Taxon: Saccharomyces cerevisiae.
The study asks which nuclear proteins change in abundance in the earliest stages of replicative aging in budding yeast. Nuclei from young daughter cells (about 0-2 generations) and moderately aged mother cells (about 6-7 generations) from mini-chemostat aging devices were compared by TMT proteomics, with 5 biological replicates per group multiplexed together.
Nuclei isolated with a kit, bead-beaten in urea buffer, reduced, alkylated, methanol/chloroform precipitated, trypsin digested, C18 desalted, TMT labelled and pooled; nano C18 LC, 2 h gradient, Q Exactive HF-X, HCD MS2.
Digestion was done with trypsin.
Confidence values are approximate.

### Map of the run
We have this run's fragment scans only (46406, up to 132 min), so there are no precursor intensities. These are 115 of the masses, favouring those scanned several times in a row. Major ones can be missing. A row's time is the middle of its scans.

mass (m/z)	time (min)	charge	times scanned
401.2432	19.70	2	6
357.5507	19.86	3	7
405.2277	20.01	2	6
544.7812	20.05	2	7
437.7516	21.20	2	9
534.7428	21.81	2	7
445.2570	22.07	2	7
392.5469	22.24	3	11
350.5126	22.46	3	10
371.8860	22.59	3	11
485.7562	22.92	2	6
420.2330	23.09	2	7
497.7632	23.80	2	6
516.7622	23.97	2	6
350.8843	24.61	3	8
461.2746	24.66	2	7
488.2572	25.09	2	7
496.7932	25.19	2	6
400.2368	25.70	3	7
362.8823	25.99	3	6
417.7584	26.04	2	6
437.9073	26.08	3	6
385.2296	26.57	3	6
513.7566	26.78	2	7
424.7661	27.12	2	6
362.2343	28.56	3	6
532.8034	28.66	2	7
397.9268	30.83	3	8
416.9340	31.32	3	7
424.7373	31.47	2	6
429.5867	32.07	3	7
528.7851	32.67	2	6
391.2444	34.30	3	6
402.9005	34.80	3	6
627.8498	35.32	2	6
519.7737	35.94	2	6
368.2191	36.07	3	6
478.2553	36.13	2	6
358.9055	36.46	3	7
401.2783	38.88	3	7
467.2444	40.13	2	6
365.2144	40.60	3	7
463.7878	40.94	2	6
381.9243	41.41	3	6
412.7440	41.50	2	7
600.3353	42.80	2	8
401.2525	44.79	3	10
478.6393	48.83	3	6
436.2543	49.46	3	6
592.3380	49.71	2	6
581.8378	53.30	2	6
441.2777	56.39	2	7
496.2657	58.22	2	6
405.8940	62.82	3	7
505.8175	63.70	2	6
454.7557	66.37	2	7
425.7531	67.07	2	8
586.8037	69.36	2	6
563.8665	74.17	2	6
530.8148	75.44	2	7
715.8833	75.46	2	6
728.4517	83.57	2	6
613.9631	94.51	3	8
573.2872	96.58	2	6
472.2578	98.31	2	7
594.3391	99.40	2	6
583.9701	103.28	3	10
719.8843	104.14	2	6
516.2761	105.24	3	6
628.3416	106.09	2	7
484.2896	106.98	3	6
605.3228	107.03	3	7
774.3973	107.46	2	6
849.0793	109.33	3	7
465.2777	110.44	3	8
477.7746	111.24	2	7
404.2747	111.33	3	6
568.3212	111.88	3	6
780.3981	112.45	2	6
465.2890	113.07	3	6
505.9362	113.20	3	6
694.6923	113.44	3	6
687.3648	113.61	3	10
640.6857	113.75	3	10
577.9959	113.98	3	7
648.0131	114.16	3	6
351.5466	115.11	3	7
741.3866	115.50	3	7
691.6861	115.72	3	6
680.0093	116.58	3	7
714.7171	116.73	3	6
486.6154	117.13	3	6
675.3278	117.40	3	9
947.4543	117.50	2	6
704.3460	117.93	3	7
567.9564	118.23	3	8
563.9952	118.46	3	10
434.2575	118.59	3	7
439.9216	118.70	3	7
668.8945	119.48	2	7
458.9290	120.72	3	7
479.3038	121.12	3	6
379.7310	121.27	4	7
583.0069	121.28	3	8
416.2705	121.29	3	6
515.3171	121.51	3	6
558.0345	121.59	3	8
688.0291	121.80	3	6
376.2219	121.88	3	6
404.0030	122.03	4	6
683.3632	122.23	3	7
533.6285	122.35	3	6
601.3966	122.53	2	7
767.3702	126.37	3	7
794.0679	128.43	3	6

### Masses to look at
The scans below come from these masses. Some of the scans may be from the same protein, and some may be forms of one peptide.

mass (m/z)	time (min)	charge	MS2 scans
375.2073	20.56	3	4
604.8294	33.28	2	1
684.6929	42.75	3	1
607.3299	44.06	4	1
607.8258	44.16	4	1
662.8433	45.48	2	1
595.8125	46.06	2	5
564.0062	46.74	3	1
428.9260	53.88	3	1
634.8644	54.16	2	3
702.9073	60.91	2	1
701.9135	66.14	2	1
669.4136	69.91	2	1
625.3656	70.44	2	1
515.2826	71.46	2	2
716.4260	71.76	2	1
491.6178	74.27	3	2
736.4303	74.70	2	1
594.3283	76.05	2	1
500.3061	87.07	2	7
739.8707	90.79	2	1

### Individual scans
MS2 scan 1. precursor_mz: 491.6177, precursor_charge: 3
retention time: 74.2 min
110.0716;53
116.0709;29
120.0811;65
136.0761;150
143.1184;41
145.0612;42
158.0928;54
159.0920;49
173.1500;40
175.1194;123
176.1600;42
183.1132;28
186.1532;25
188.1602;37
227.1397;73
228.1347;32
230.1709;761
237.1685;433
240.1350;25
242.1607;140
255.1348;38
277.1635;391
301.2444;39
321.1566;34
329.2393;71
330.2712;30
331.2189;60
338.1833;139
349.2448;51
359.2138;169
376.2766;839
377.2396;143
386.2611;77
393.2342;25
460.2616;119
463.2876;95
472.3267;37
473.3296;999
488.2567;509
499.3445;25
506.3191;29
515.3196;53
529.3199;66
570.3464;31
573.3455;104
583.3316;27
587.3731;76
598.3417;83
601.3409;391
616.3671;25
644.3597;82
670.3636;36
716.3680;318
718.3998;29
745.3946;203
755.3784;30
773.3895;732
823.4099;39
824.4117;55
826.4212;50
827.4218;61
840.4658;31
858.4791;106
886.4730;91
What each peak is: 473.3296 y2, 376.2766 y1, 230.1709 tag ion, 773.3895 b5, 488.2567 b2, 237.1685 y2++, 601.3409 b3, 716.3680 b4, 745.3946 a5, 359.2138 b1, 460.2616 a2, 858.4791 a6, 573.3455 a3, 886.4730 b6, 587.3731 y3, 331.2189 a1, 228.1347 int. LN, 570.3464 y3-NH3, 755.3784 b5-H2O, 583.3316 b3-H2O
ID: (+229.16)-EELN(+0.98)GLNPK(+229.16)
Confidence in the match: firm
Other candidates: none
Protein: Nuclear segregation protein BFR1 (BFR1, P38934)

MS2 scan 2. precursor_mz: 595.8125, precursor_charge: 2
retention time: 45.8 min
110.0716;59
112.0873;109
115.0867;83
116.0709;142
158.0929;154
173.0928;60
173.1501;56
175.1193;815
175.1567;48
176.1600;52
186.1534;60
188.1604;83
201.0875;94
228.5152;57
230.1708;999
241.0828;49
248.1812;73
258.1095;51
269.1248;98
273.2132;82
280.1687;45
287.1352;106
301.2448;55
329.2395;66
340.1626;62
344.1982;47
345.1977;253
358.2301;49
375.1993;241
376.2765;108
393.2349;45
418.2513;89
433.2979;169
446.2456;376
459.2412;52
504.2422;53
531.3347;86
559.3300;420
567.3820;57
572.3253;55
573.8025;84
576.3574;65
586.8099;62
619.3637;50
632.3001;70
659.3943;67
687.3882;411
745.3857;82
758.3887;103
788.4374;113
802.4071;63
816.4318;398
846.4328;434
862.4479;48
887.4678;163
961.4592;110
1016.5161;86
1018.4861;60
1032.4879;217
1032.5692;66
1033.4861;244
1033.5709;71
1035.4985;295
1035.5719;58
What each peak is: 230.1708 tag ion, 175.1193 y1, 846.4328 y7, 559.3300 b3, 687.3882 b4, 816.4318 b5, 446.2456 b2, 345.1977 b1, 375.1993 y3, 887.4678 b6, 158.0929 y1-NH3, 788.4374 a5, 112.0873 imm R-NH3, 287.1352 y2-NH3, 201.0875 int. EA, 418.2513 a2, 531.3347 a3, 1016.5161 b7, 745.3857 y6, 632.3001 y5, 659.3943 a4, 586.8099 p-H2O++, 173.0928 int. EA-CO, 504.2422 y4, 258.1095 int. QE
ID: (+229.16)-DTLQEAER
Confidence in the match: firm
Other candidates: none
Protein: Translocation protein SEC66 (SEC66, P33754)

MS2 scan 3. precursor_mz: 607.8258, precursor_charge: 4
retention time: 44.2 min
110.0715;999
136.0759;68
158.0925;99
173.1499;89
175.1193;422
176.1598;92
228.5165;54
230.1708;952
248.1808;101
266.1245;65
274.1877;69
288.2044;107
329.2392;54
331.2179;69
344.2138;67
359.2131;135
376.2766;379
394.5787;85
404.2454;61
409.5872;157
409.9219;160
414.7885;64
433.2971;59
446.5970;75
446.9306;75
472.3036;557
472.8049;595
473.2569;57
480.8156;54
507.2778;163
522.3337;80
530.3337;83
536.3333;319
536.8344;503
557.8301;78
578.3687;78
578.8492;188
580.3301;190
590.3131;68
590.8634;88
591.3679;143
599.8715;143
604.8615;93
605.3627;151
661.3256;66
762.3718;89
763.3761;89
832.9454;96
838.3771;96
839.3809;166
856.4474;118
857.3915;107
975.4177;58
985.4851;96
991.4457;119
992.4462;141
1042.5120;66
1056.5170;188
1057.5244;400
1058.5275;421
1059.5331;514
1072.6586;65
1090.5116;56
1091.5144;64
What each peak is: 110.0715 imm H, 230.1708 tag ion, 472.8049 b4++ iso1, 472.3036 b4++, 536.8344 b5++ iso1, 175.1193 y1, 536.3333 b5++, 605.3627 b6++ iso1, 992.4462 y8 iso1, 991.4457 y8, 158.0925 y1-NH3, 604.8615 b6++, 763.3761 y6 iso1, 762.3718 y6, 661.3256 y5, 414.7885 b3++, 1091.5144 y9 iso1, 1090.5116 y9
ID: (+229.16)-K(+229.16)QIDQHQVNDTTQQER as its M+2 isotope
Confidence in the match: firm
Other candidates: none
Protein: Nuclear segregation protein BFR1 (BFR1, P38934)

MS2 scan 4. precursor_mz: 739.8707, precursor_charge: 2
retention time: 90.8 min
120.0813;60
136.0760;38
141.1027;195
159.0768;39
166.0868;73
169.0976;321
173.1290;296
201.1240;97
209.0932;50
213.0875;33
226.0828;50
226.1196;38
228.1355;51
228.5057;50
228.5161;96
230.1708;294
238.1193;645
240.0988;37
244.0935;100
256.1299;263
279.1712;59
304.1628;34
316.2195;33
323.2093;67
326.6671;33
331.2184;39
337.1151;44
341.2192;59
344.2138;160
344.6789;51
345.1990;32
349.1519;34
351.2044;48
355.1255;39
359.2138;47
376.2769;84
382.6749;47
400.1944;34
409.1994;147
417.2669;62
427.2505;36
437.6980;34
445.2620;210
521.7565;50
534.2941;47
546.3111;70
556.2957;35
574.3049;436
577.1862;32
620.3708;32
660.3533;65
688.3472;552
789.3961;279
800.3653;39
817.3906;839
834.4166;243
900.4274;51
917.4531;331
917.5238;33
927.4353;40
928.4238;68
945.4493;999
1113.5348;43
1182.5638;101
What each peak is: 945.4493 b6, 817.3906 b5, 238.1193 int. PAS-H2O, 688.3472 b4, 574.3049 b3, 917.4531 a6, 169.0976 int. PA, 173.1290 int. SI-CO, 230.1708 tag ion, 789.3961 a5, 256.1299 int. PAS, 445.2620 b2, 141.1027 int. PA-CO, 344.2138 b1, 1182.5638 b9-H2O, 244.0935 int. EN, 201.1240 int. SI, 166.0868 y1, 546.3111 a3, 928.4238 b6-NH3, 660.3533 a4, 417.2669 a2, 120.0813 imm F, 279.1712 y2, 226.0828 int. EN-H2O, 534.2941 y5, 1113.5348 b8, 927.4353 b6-H2O, 159.0768 int. AS, 800.3653 b5-NH3, 226.1196 int. QP, 427.2505 b2-H2O, 556.2957 b3-H2O, 316.2195 a1
ID: (+229.16)-NTENEQPASIF
Confidence in the match: firm
Other candidates: none
Protein: Nuclear segregation protein BFR1 (BFR1, P38934)

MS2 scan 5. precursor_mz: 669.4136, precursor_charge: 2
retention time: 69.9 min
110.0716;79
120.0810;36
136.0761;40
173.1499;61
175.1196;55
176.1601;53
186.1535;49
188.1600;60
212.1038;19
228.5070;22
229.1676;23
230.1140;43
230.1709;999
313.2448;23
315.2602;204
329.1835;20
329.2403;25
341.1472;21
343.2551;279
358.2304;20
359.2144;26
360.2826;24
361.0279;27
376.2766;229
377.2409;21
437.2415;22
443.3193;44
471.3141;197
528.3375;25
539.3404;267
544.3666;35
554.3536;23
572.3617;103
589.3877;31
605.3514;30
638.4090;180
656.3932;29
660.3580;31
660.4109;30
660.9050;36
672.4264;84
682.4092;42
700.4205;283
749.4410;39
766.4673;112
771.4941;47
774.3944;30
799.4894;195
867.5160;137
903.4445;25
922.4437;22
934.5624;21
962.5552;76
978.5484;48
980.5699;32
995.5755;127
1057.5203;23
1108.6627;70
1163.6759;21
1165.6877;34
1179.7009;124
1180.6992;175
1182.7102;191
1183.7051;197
What each peak is: 230.1709 tag ion, 700.4205 b4, 343.2551 b1, 539.3404 y2, 376.2766 y1, 315.2602 a1, 471.3141 b2, 799.4894 b5, 638.4090 y3, 867.5160 y5, 995.5755 y6, 766.4673 y4, 572.3617 b3, 672.4264 a4, 962.5552 b6, 978.5484 y6-NH3, 771.4941 a5, 443.3193 a2, 230.1140 int. QT, 682.4092 b4-H2O, 136.0761 imm Y, 749.4410 y4-NH3, 660.9050 p-NH3++, 544.3666 a3, 660.4109 p-H2O++, 554.3536 b3-H2O, 934.5624 a6, 329.1835 int. TQV, 212.1038 int. QT-H2O
ID: (+229.16)-LQTQVYK(+229.16)
Confidence in the match: firm
Other candidates: none
Protein: Small ribosomal subunit protein uS4B (RPS9B, P05755) (or a close relative)

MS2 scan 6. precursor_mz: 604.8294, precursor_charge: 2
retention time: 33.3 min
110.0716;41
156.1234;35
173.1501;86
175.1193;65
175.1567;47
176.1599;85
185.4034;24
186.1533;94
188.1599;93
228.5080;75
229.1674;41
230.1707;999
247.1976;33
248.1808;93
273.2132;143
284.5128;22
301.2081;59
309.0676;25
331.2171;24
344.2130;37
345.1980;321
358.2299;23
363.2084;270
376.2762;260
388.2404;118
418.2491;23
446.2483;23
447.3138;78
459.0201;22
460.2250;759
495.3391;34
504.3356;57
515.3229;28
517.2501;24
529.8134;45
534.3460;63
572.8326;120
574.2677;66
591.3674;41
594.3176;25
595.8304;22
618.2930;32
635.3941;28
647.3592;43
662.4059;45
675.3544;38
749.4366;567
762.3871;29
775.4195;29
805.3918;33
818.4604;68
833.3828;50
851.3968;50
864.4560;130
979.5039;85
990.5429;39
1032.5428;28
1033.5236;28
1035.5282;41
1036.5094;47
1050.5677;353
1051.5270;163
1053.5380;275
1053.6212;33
What each peak is: 230.1707 tag ion, 345.1980 b1, 376.2762 y1, 864.4560 y6, 447.3138 y2, 574.2677 b3, 534.3460 y3, 833.3828 b6, 805.3918 a6, 635.3941 y4, 595.8304 p-H2O++
ID: (+229.16)-DNDTSAK(+229.16)
Confidence in the match: speculative
Other candidates: (+229.16)-DDNTSAK(+229.16) [speculative]
Two adjacent residues could be the other way round.
Protein: Ubiquitin-binding protein CUE5 (CUE5, Q08412), if the peptide is right

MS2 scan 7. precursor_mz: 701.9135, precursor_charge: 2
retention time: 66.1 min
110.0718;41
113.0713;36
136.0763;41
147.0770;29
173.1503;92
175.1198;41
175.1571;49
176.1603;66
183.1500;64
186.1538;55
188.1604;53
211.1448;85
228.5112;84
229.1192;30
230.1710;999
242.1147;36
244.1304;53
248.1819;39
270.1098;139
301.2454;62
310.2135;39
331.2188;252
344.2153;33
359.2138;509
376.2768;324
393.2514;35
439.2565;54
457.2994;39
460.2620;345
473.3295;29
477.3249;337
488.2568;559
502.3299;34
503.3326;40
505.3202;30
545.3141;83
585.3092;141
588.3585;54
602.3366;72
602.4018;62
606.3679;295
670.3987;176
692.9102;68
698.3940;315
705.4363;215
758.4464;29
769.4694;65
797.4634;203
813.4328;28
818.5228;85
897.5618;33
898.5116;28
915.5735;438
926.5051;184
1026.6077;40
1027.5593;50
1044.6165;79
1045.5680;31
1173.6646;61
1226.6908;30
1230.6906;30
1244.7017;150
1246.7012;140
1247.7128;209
What each peak is: 230.1710 tag ion, 488.2568 b2, 359.2138 b1, 915.5735 y6, 460.2620 a2, 477.3249 y2, 376.2768 y1, 698.3940 b4, 606.3679 y3, 331.2188 a1, 705.4363 y4, 797.4634 b5, 926.5051 b6, 670.3987 a4, 585.3092 b3, 211.1448 int. PI, 818.5228 y5, 1044.6165 y7, 692.9102 p-H2O++, 769.4694 a5, 183.1500 int. PI-CO, 439.2565 int. EPIV, 588.3585 y3-H2O, 1027.5593 b7, 1026.6077 y7-H2O, 310.2135 int. PIV, 897.5618 y6-H2O, 344.2153 y4-H2O++, 229.1192 int. VE, 898.5116 a6
ID: (+229.16)-EEPIVETK(+229.16)
Confidence in the match: firm
Other candidates: none
Protein: Translocation protein SEC66 (SEC66, P33754)

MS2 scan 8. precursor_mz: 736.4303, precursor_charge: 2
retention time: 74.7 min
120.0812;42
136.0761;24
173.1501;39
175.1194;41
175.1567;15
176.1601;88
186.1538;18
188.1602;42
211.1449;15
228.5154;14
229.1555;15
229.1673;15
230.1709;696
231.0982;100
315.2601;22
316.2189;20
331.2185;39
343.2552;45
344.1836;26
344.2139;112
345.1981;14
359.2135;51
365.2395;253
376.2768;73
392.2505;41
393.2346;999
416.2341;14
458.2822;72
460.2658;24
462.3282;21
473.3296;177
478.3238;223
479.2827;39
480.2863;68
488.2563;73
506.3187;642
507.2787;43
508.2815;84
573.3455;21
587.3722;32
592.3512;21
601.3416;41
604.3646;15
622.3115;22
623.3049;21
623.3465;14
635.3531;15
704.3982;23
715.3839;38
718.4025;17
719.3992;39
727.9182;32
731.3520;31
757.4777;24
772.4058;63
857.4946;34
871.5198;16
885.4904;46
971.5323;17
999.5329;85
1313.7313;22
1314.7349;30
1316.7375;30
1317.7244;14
Relative to scan 1, the neutral mass is about 0.99 Da lighter. The peaks in common include that scan's b1, b2, b3, y1, y2 and y3. Shifted by that mass: that scan's b4 to 715.3839, b5 to 772.4058, b6 to 885.4904.
What each peak is: 230.1709 tag ion, 473.3296 y2, 999.5329 b7, 488.2563 b2, 376.2768 y1, 772.4058 b5, 359.2135 b1, 885.4904 b6, 601.3416 b3, 331.2185 a1, 715.3839 b4, 857.4946 a6, 727.9182 p-NH3++, 587.3722 y3, 460.2658 a2, 757.4777 y5, 573.3455 a3, 971.5323 a7, 871.5198 y6
ID: (+229.16)-EELNGLNPK(+229.16)
Confidence in the match: firm
Other candidates: none
Protein: Nuclear segregation protein BFR1 (BFR1, P38934)

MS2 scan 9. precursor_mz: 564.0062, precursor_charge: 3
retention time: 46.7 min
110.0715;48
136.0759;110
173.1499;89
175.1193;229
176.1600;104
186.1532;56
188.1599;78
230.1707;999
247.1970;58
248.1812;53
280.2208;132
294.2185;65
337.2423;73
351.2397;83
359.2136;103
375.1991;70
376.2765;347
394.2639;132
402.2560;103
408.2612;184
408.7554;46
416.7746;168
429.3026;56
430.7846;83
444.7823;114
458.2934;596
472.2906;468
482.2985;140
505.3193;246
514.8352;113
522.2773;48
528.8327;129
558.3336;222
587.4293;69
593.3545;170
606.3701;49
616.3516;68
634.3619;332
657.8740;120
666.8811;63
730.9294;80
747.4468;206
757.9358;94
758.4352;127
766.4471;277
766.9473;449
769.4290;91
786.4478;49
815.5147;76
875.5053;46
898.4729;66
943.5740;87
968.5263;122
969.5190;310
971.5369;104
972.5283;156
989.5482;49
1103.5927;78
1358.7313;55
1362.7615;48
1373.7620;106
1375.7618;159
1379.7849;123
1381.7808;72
What each peak is: 230.1707 tag ion, 472.2906 b4++, 376.2765 y1, 634.3619 y3, 505.3193 y2, 558.3336 p-NH3+++, 747.4468 y4, 408.2612 b3++, 593.3545 b6++, 972.5283 y6-NH3, 528.8327 b5++, 657.8740 b7++, 971.5369 y6-H2O, 943.5740 b4, 351.2397 b2++, 1103.5927 y7, 815.5147 b3, 587.4293 b1, 616.3516 y3-H2O, 294.2185 b1++, 989.5482 y6, 875.5053 y5
ID: (+229.16)-K(+229.16)NNQIEEK(+229.16)
Confidence in the match: firm
Other candidates: none
Protein: Nuclear segregation protein BFR1 (BFR1, P38934)

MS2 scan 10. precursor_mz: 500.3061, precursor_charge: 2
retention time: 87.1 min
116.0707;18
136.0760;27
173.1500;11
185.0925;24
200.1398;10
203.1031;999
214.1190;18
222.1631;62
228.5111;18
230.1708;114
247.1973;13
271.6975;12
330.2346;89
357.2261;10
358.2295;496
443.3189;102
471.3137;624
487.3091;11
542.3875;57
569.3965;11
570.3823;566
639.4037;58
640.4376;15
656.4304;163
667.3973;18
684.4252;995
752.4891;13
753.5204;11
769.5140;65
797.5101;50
What each peak is: 203.1031 y2, 684.4252 b4, 471.3137 b2, 570.3823 b3, 358.2295 b1, 656.4304 a4, 230.1708 tag ion, 443.3189 a2, 330.2346 a1, 769.5140 a5, 542.3875 a3, 797.5101 b5, 185.0925 y2-H2O, 214.1190 int. VN, 667.3973 b4-NH3
ID: (+229.16)-QIVNIPS
Confidence in the match: good
Other candidates: none
Protein: Small ribosomal subunit protein uS4B (RPS9B, P05755) (or a close relative)

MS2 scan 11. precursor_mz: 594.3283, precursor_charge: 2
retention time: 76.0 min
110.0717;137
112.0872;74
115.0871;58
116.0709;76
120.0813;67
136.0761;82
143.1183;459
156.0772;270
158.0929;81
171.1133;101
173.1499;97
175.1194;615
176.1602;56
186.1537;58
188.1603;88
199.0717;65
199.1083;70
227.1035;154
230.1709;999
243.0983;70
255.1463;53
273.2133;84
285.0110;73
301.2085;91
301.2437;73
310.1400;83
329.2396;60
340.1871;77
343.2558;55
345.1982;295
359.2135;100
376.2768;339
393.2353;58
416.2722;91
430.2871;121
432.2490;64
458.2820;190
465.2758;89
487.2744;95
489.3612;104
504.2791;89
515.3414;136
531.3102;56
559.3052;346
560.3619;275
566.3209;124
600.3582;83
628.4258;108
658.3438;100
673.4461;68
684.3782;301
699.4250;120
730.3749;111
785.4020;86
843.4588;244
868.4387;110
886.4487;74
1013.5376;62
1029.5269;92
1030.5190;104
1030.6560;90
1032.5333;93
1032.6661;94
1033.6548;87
What each peak is: 230.1709 tag ion, 175.1194 y1, 684.3782 b4, 345.1982 b1, 843.4588 y7, 458.2820 b2, 430.2871 a2, 730.3749 y6, 504.2791 y4, 158.0929 y1-NH3, 340.1871 int. LPE, 112.0872 imm R-NH3, 1013.5376 b7
ID: (+229.16)-DLPELTDR
Confidence in the match: good
Other candidates: none
Protein: Ubiquitin-binding protein CUE5 (CUE5, Q08412)

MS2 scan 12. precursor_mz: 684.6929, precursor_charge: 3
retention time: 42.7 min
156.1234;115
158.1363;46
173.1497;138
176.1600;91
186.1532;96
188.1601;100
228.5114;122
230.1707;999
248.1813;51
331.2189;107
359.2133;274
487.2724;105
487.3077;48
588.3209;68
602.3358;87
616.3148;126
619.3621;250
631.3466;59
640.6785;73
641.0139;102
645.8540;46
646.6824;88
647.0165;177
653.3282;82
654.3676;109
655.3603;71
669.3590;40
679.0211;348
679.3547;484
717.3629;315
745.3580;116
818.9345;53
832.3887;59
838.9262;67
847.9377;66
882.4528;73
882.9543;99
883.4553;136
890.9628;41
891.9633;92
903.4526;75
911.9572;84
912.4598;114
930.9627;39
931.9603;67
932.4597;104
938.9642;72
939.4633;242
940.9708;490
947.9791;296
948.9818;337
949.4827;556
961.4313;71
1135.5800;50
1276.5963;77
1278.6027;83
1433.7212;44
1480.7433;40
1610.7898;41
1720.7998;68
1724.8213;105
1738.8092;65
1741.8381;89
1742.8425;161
What each peak is: 230.1707 tag ion, 679.3547 p-NH3+++ iso1, 679.0211 p-NH3+++, 717.3629 b8++, 359.2133 b1, 619.3621 y3, 616.3148 b3, 745.3580 b4, 654.3676 y7++, 331.2189 a1, 487.2724 b2, 602.3358 y3-NH3, 961.4313 b6, 588.3209 a3, 838.9262 y10-NH3++, 832.3887 b5, 645.8540 y7-NH3++, 1433.7212 b8
ID: (+229.16)-EQEESEK(+229.16)DK(+229.16)EN
Confidence in the match: firm
Other candidates: none
Protein: Nuclear segregation protein BFR1 (BFR1, P38934)

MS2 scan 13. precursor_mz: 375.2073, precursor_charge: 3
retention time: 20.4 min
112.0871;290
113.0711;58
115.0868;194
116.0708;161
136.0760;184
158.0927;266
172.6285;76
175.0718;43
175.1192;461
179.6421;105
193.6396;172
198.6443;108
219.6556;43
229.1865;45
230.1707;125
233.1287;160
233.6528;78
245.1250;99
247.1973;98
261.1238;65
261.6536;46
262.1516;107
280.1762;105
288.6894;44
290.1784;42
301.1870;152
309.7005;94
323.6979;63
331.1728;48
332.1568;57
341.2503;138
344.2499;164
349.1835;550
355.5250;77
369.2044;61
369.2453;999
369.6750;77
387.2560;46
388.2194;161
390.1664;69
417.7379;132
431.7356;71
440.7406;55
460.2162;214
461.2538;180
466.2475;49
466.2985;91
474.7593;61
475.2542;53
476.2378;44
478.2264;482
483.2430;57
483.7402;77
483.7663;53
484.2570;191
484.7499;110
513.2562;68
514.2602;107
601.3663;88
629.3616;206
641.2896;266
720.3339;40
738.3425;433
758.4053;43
What each peak is: 349.1835 y3, 478.2264 y4, 175.1192 y1, 738.3425 y6, 112.0871 imm R-NH3, 641.2896 y5, 158.0927 y1-NH3, 460.2162 y4-H2O, 629.3616 b3-NH3, 136.0760 imm Y, 193.6396 b1++, 388.2194 b4++, 233.1287 int. PY-CO, 230.1707 tag ion, 262.1516 y2, 245.1250 y2-NH3, 466.2985 b2-NH3, 233.6528 b2-NH3++, 369.6750 y6++, 431.7356 b5++, 390.1664 int. PYE, 261.1238 int. PY, 323.6979 b3++, 369.2044 p-H2O+++, 332.1568 y3-NH3, 475.2542 b6++, 466.2475 b6-H2O++, 331.1728 y3-H2O, 175.0718 int. SS, 758.4053 b4-NH3, 720.3339 y6-H2O
ID: (+229.16)-RPYESSR
Confidence in the match: firm
Other candidates: none
Protein: Small ribosomal subunit protein uS4B (RPS9B, P05755) (or a close relative)

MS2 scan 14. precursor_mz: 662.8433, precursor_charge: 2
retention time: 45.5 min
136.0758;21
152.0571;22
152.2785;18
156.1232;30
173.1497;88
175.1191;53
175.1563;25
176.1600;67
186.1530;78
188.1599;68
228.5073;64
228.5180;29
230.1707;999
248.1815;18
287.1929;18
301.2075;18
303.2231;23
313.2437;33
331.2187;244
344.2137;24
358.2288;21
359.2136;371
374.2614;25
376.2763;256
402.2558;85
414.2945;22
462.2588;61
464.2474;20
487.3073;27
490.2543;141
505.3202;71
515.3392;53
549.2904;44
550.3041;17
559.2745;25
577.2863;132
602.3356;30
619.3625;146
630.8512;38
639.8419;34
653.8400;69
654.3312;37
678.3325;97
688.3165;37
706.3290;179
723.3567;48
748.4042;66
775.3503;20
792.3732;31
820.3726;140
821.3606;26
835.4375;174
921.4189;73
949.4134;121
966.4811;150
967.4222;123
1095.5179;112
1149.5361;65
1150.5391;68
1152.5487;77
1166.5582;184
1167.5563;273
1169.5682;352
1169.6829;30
What each peak is: 230.1707 tag ion, 359.2136 b1, 376.2763 y1, 331.2187 a1, 706.3290 b4, 835.4375 y5, 966.4811 y6, 619.3625 y3, 490.2543 b2, 820.3726 b5, 577.2863 b3, 949.4134 b6, 678.3325 a4, 921.4189 a6, 505.3202 y2, 653.8400 p-H2O++, 748.4042 y4, 462.2588 a2, 549.2904 a3, 688.3165 b4-H2O, 654.3312 p-NH3++, 792.3732 a5, 602.3356 y3-NH3, 487.3073 y2-H2O, 559.2745 b3-H2O
ID: (+229.16)-EMSENEK(+229.16)
Confidence in the match: firm
Other candidates: none
Protein: Translocation protein SEC66 (SEC66, P33754)

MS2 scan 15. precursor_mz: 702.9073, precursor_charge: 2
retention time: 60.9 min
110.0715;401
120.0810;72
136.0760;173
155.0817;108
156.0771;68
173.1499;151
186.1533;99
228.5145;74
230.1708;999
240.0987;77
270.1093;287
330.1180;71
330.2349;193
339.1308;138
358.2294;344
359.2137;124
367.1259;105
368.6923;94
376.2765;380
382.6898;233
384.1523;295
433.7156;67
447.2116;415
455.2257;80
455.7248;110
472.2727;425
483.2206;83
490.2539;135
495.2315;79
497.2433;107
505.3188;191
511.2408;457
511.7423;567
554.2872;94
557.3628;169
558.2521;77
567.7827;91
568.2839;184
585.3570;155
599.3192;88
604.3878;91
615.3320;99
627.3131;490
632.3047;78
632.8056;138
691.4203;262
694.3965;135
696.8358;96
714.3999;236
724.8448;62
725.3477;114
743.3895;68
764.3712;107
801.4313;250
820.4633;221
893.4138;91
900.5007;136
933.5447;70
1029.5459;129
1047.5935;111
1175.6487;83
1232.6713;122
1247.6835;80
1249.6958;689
What each peak is: 230.1708 tag ion, 472.2727 b2, 376.2765 y1, 358.2294 b1, 691.4203 y4, 801.4313 b5, 714.3999 b4, 820.4633 y5, 330.2349 a1, 505.3188 y2, 557.3628 a3, 585.3570 b3, 900.5007 b6, 694.3965 p-NH3++, 1029.5459 b7, 1047.5935 y7, 604.3878 y3, 933.5447 y6
ID: (+229.16)-QNIESVEK(+229.16)
Confidence in the match: firm
Other candidates: none
Protein: Nuclear segregation protein BFR1 (BFR1, P38934)

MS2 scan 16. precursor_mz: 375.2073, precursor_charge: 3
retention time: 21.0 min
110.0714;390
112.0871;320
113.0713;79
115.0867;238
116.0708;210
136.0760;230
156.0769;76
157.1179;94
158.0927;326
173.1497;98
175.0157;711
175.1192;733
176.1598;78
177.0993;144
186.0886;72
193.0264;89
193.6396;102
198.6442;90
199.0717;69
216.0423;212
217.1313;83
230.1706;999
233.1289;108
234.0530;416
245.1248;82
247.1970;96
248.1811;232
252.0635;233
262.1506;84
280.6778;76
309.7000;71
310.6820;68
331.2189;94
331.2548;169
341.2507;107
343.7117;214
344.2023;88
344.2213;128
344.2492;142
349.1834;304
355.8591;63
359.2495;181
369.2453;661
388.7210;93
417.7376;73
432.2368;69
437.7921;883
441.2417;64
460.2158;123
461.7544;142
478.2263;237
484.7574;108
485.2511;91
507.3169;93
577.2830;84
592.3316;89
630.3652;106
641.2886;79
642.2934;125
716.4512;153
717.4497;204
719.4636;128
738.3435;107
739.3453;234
The same precursor as scan 13. The peaks in common include that scan's b1++, y1, y2, y3, y4, y5 and y6.
What each peak is: 230.1706 tag ion, 175.1192 y1, 158.0927 y1-NH3, 112.0871 imm R-NH3, 349.1834 y3, 478.2263 y4, 136.0760 imm Y, 460.2158 y4-H2O, 738.3435 y6, 193.6396 b1++, 262.1506 y2, 245.1248 y2-NH3, 641.2886 y5
ID: (+229.16)-RPYESSR
Confidence in the match: firm
Other candidates: none
Protein: Small ribosomal subunit protein uS4B (RPS9B, P05755) (or a close relative)

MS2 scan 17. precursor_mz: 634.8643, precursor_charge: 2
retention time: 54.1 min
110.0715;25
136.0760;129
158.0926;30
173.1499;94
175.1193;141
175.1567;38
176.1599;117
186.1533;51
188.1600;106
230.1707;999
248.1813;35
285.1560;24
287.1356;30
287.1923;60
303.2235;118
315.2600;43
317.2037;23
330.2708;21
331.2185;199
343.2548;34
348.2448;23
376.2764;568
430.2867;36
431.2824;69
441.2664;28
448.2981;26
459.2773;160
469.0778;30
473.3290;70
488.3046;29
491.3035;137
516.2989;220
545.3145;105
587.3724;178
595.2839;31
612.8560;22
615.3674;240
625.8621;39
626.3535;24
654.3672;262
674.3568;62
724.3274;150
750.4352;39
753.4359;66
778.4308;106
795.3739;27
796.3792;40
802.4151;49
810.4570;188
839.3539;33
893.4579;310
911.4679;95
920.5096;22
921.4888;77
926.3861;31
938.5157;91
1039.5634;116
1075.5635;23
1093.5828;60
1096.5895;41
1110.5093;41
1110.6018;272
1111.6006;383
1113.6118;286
What each peak is: 230.1707 tag ion, 376.2764 y1, 893.4579 b6, 654.3672 y3, 615.3674 b4, 516.2989 b3, 331.2185 b1, 810.4570 y5, 587.3724 a4, 459.2773 b2, 491.3035 y2, 136.0760 imm Y, 303.2235 a1, 778.4308 b5, 938.5157 y6, 921.4888 y6-NH3, 431.2824 a2, 753.4359 y4, 750.4352 a5, 625.8621 p-H2O++, 488.3046 a3, 441.2664 b2-H2O, 285.1560 int. QGV, 626.3535 p-NH3++, 920.5096 y6-H2O
ID: (+229.16)-TQGVYDK(+229.16)
Confidence in the match: firm
Other candidates: none
Protein: Nuclear segregation protein BFR1 (BFR1, P38934)

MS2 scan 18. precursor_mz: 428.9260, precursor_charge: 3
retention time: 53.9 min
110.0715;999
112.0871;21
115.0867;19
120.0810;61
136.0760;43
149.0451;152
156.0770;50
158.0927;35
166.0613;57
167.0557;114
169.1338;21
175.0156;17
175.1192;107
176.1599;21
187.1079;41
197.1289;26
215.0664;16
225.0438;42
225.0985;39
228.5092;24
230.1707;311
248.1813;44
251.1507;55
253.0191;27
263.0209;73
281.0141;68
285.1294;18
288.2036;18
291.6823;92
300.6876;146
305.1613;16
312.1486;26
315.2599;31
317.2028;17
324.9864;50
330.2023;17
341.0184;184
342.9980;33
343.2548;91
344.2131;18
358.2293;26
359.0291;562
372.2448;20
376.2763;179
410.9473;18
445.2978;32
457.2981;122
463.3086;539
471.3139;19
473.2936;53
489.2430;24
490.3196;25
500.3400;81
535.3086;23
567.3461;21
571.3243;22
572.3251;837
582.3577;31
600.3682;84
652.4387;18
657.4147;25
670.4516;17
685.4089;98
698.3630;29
What each peak is: 110.0715 imm H, 572.3251 b3, 463.3086 y2, 230.1707 tag ion, 376.2763 y1, 300.6876 y3++, 457.2981 b2, 685.4089 b4, 291.6823 y3-H2O++, 343.2548 b1, 600.3682 y3, 251.1507 int. IH, 225.0985 int. HS, 445.2978 y2-H2O, 315.2599 a1, 582.3577 y3-H2O, 657.4147 a4
ID: (+229.16)-LNDIHSK(+229.16)
Confidence in the match: good
Other candidates: none
Protein: Nuclear segregation protein BFR1 (BFR1, P38934) (or a close relative)

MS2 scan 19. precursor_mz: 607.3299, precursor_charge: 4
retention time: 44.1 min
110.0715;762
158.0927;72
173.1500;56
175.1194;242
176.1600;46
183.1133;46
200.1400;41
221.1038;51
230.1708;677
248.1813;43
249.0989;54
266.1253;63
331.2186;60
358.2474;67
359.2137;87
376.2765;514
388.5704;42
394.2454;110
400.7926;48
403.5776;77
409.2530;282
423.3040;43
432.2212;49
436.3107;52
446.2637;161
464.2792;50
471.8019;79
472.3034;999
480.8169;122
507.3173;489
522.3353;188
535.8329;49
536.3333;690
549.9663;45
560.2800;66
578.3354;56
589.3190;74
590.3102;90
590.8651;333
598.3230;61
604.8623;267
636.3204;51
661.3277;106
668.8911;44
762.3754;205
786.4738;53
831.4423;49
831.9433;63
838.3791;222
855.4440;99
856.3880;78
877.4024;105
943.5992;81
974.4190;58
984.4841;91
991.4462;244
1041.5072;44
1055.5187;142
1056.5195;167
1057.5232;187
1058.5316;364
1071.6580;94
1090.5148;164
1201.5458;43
What each peak is: 472.3034 b4++, 110.0715 imm H, 536.3333 b5++, 230.1708 tag ion, 604.8623 b6++, 991.4462 y8, 175.1194 y1, 762.3754 y6, 1090.5148 y9, 446.2637 b7+++, 661.3277 y5, 877.4024 y7, 1071.6580 b5, 943.5992 b4, 403.5776 b6+++, 158.0927 y1-NH3, 358.2474 b2++, 560.2800 y4, 266.1253 int. QH, 974.4190 y8-NH3, 432.2212 y3, 668.8911 b7++, 1201.5458 y10-NH3
ID: (+229.16)-K(+229.16)QIDQHQVNDTTQQER
Confidence in the match: good
Other candidates: none
Protein: Nuclear segregation protein BFR1 (BFR1, P38934)

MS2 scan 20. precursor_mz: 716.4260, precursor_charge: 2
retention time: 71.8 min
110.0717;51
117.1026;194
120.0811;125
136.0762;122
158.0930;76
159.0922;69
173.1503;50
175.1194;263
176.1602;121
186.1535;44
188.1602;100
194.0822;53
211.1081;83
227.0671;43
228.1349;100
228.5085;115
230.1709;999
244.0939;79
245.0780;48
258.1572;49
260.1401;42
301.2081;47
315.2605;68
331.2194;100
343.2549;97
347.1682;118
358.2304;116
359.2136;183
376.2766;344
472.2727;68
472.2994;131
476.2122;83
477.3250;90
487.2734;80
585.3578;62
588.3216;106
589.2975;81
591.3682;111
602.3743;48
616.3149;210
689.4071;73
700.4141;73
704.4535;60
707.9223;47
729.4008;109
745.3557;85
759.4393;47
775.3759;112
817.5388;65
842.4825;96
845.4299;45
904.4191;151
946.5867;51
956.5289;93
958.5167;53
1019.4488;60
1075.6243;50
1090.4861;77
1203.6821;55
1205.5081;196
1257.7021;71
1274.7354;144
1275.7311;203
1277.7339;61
What each peak is: 230.1709 tag ion, 376.2766 y1, 616.3149 b3, 358.2304 b1, 588.3216 a3, 745.3557 b4, 487.2734 b2, 707.9223 p-NH3++
ID: (+229.16)-QEEEVLVK(+229.16)
Confidence in the match: good
Other candidates: none
Protein: Phosphoribosylaminoimidazole carboxylase (ADE2, P21264)

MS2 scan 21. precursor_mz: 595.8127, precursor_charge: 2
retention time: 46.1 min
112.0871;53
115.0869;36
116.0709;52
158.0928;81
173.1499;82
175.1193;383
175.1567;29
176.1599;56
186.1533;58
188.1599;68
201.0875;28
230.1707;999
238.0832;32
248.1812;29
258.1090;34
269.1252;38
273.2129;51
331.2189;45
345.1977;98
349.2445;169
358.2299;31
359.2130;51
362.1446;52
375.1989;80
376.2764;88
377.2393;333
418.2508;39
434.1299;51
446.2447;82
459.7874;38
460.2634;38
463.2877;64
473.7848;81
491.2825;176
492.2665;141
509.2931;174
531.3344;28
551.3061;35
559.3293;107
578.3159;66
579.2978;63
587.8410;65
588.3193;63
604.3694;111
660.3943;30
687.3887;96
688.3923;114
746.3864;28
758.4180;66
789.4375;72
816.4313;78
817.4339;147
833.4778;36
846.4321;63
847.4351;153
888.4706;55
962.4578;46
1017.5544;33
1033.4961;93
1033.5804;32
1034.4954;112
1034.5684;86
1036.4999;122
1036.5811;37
Same precursor as scan 2 and at about the same time. Recurring here: scan 2's b1, b2, b3, b4, b5, y1, y3 and y7.
What each peak is: 230.1707 tag ion, 175.1193 y1, 559.3293 b3, 345.1977 b1, 687.3887 b4, 446.2447 b2, 158.0928 y1-NH3, 375.1989 y3, 816.4313 b5, 846.4321 y7, 112.0871 imm R-NH3, 418.2508 a2, 531.3344 a3
ID: (+229.16)-DTLQEAER
Confidence in the match: firm
Other candidates: none
Protein: Translocation protein SEC66 (SEC66, P33754)

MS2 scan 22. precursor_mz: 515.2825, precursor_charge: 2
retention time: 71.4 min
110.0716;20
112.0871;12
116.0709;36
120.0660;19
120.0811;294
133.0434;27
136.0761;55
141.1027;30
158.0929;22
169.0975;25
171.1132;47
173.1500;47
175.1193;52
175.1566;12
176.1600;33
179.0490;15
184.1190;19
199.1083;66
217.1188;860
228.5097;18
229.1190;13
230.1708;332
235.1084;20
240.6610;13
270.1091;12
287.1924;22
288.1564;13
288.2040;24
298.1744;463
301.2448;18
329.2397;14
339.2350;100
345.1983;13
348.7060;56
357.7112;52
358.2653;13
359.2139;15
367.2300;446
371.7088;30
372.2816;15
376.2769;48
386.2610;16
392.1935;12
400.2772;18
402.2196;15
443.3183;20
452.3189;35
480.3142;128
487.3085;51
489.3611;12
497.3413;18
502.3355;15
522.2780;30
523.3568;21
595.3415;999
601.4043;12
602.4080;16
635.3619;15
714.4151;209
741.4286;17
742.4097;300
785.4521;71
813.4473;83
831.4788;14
What each peak is: 595.3415 b3, 217.1188 y2, 367.2300 b1, 230.1708 tag ion, 742.4097 b4, 120.0811 imm F, 714.4151 a4, 480.3142 b2, 339.2350 a1, 813.4473 b5, 785.4521 a5, 199.1083 y2-H2O, 452.3189 a2, 371.7088 b4++, 141.1027 int. AP-CO, 169.0975 int. AP, 110.0716 imm H, 120.0660 y1, 229.1190 int. ID, 288.1564 y3
ID: (+229.16)-HIDFAPT
Confidence in the match: firm
Other candidates: none
Protein: Small ribosomal subunit protein uS4B (RPS9B, P05755) (or a close relative)

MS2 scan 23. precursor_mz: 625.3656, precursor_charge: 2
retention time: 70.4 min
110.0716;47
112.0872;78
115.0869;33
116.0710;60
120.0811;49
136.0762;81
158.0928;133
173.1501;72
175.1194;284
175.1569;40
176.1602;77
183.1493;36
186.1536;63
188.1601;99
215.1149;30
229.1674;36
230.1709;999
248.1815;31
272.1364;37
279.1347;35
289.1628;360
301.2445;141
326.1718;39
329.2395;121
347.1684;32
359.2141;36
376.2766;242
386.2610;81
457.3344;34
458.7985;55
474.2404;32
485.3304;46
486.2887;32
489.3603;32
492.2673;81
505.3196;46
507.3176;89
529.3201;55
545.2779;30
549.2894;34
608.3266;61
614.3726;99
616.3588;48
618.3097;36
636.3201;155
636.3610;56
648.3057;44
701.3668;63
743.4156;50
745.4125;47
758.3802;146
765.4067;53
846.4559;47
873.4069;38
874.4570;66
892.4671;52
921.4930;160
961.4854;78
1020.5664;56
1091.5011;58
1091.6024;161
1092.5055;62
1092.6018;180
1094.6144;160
What each peak is: 230.1709 tag ion, 376.2766 y1, 921.4930 y6, 301.2445 a1, 329.2395 b1, 614.3726 b4, 386.2610 b2, 874.4570 b6, 636.3610 y3, 765.4067 y4, 616.3588 p-H2O++, 745.4125 b5, 846.4559 y5-H2O, 485.3304 b3, 505.3196 y2, 457.3344 a3
ID: (+229.16)-VGVEMEK(+229.16)
Confidence in the match: good
Other candidates: none
Protein: CCA tRNA nucleotidyltransferase, mitochondrial (CCA1, P21269)

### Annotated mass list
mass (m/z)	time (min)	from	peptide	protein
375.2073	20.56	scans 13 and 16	(+229.16)-RPYESSR	RPS9B (or a close relative)
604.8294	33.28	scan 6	(+229.16)-DNDTSAK(+229.16) (only a guess)	CUE5, if the peptide is right
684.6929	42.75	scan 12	(+229.16)-EQEESEK(+229.16)DK(+229.16)EN	BFR1
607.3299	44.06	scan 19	(+229.16)-K(+229.16)QIDQHQVNDTTQQER	BFR1
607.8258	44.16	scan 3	(+229.16)-K(+229.16)QIDQHQVNDTTQQER as its M+2 isotope	BFR1
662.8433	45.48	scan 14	(+229.16)-EMSENEK(+229.16)	SEC66
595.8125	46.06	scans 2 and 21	(+229.16)-DTLQEAER	SEC66
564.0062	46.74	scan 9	(+229.16)-K(+229.16)NNQIEEK(+229.16)	BFR1
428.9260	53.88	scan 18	(+229.16)-LNDIHSK(+229.16)	BFR1 (or a close relative)
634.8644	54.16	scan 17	(+229.16)-TQGVYDK(+229.16)	BFR1
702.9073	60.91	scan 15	(+229.16)-QNIESVEK(+229.16)	BFR1
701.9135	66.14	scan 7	(+229.16)-EEPIVETK(+229.16)	SEC66
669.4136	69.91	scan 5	(+229.16)-LQTQVYK(+229.16)	RPS9B (or a close relative)
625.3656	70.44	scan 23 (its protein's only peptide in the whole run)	(+229.16)-VGVEMEK(+229.16)	CCA1 (rests on one peptide)
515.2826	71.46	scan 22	(+229.16)-HIDFAPT	RPS9B (or a close relative)
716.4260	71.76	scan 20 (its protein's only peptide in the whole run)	(+229.16)-QEEEVLVK(+229.16)	ADE2 (rests on one peptide)
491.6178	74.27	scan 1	(+229.16)-EELN(+0.98)GLNPK(+229.16)	BFR1
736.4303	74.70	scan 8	(+229.16)-EELNGLNPK(+229.16)	BFR1
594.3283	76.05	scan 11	(+229.16)-DLPELTDR	CUE5
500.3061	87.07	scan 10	(+229.16)-QIVNIPS	RPS9B (or a close relative)
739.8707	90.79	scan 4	(+229.16)-NTENEQPASIF	BFR1

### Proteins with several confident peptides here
- Scans 1, 3, 4, 8, 9, 12, 15, 17, 18 and 19: 8 peptides of Nuclear segregation protein BFR1 (BFR1, P38934). These scans cover residues 39-54, 92-99, 172-180, 193-206, 361-371, 426-433 and 460-470 of its 470 residues. 1 of the peptides could also come from a close relative.
- Scans 2, 7, 14 and 21: 3 peptides of Translocation protein SEC66 (SEC66, P33754). These scans cover residues 19-26, 80-86 and 147-154 of its 206 residues.
- Scans 5, 10, 13, 16 and 22: 4 peptides of Small ribosomal subunit protein uS4B (RPS9B, P05755). These scans cover residues 17-23, 109-115, 139-145 and 155-161 of its 195 residues. Each could also come from a close relative.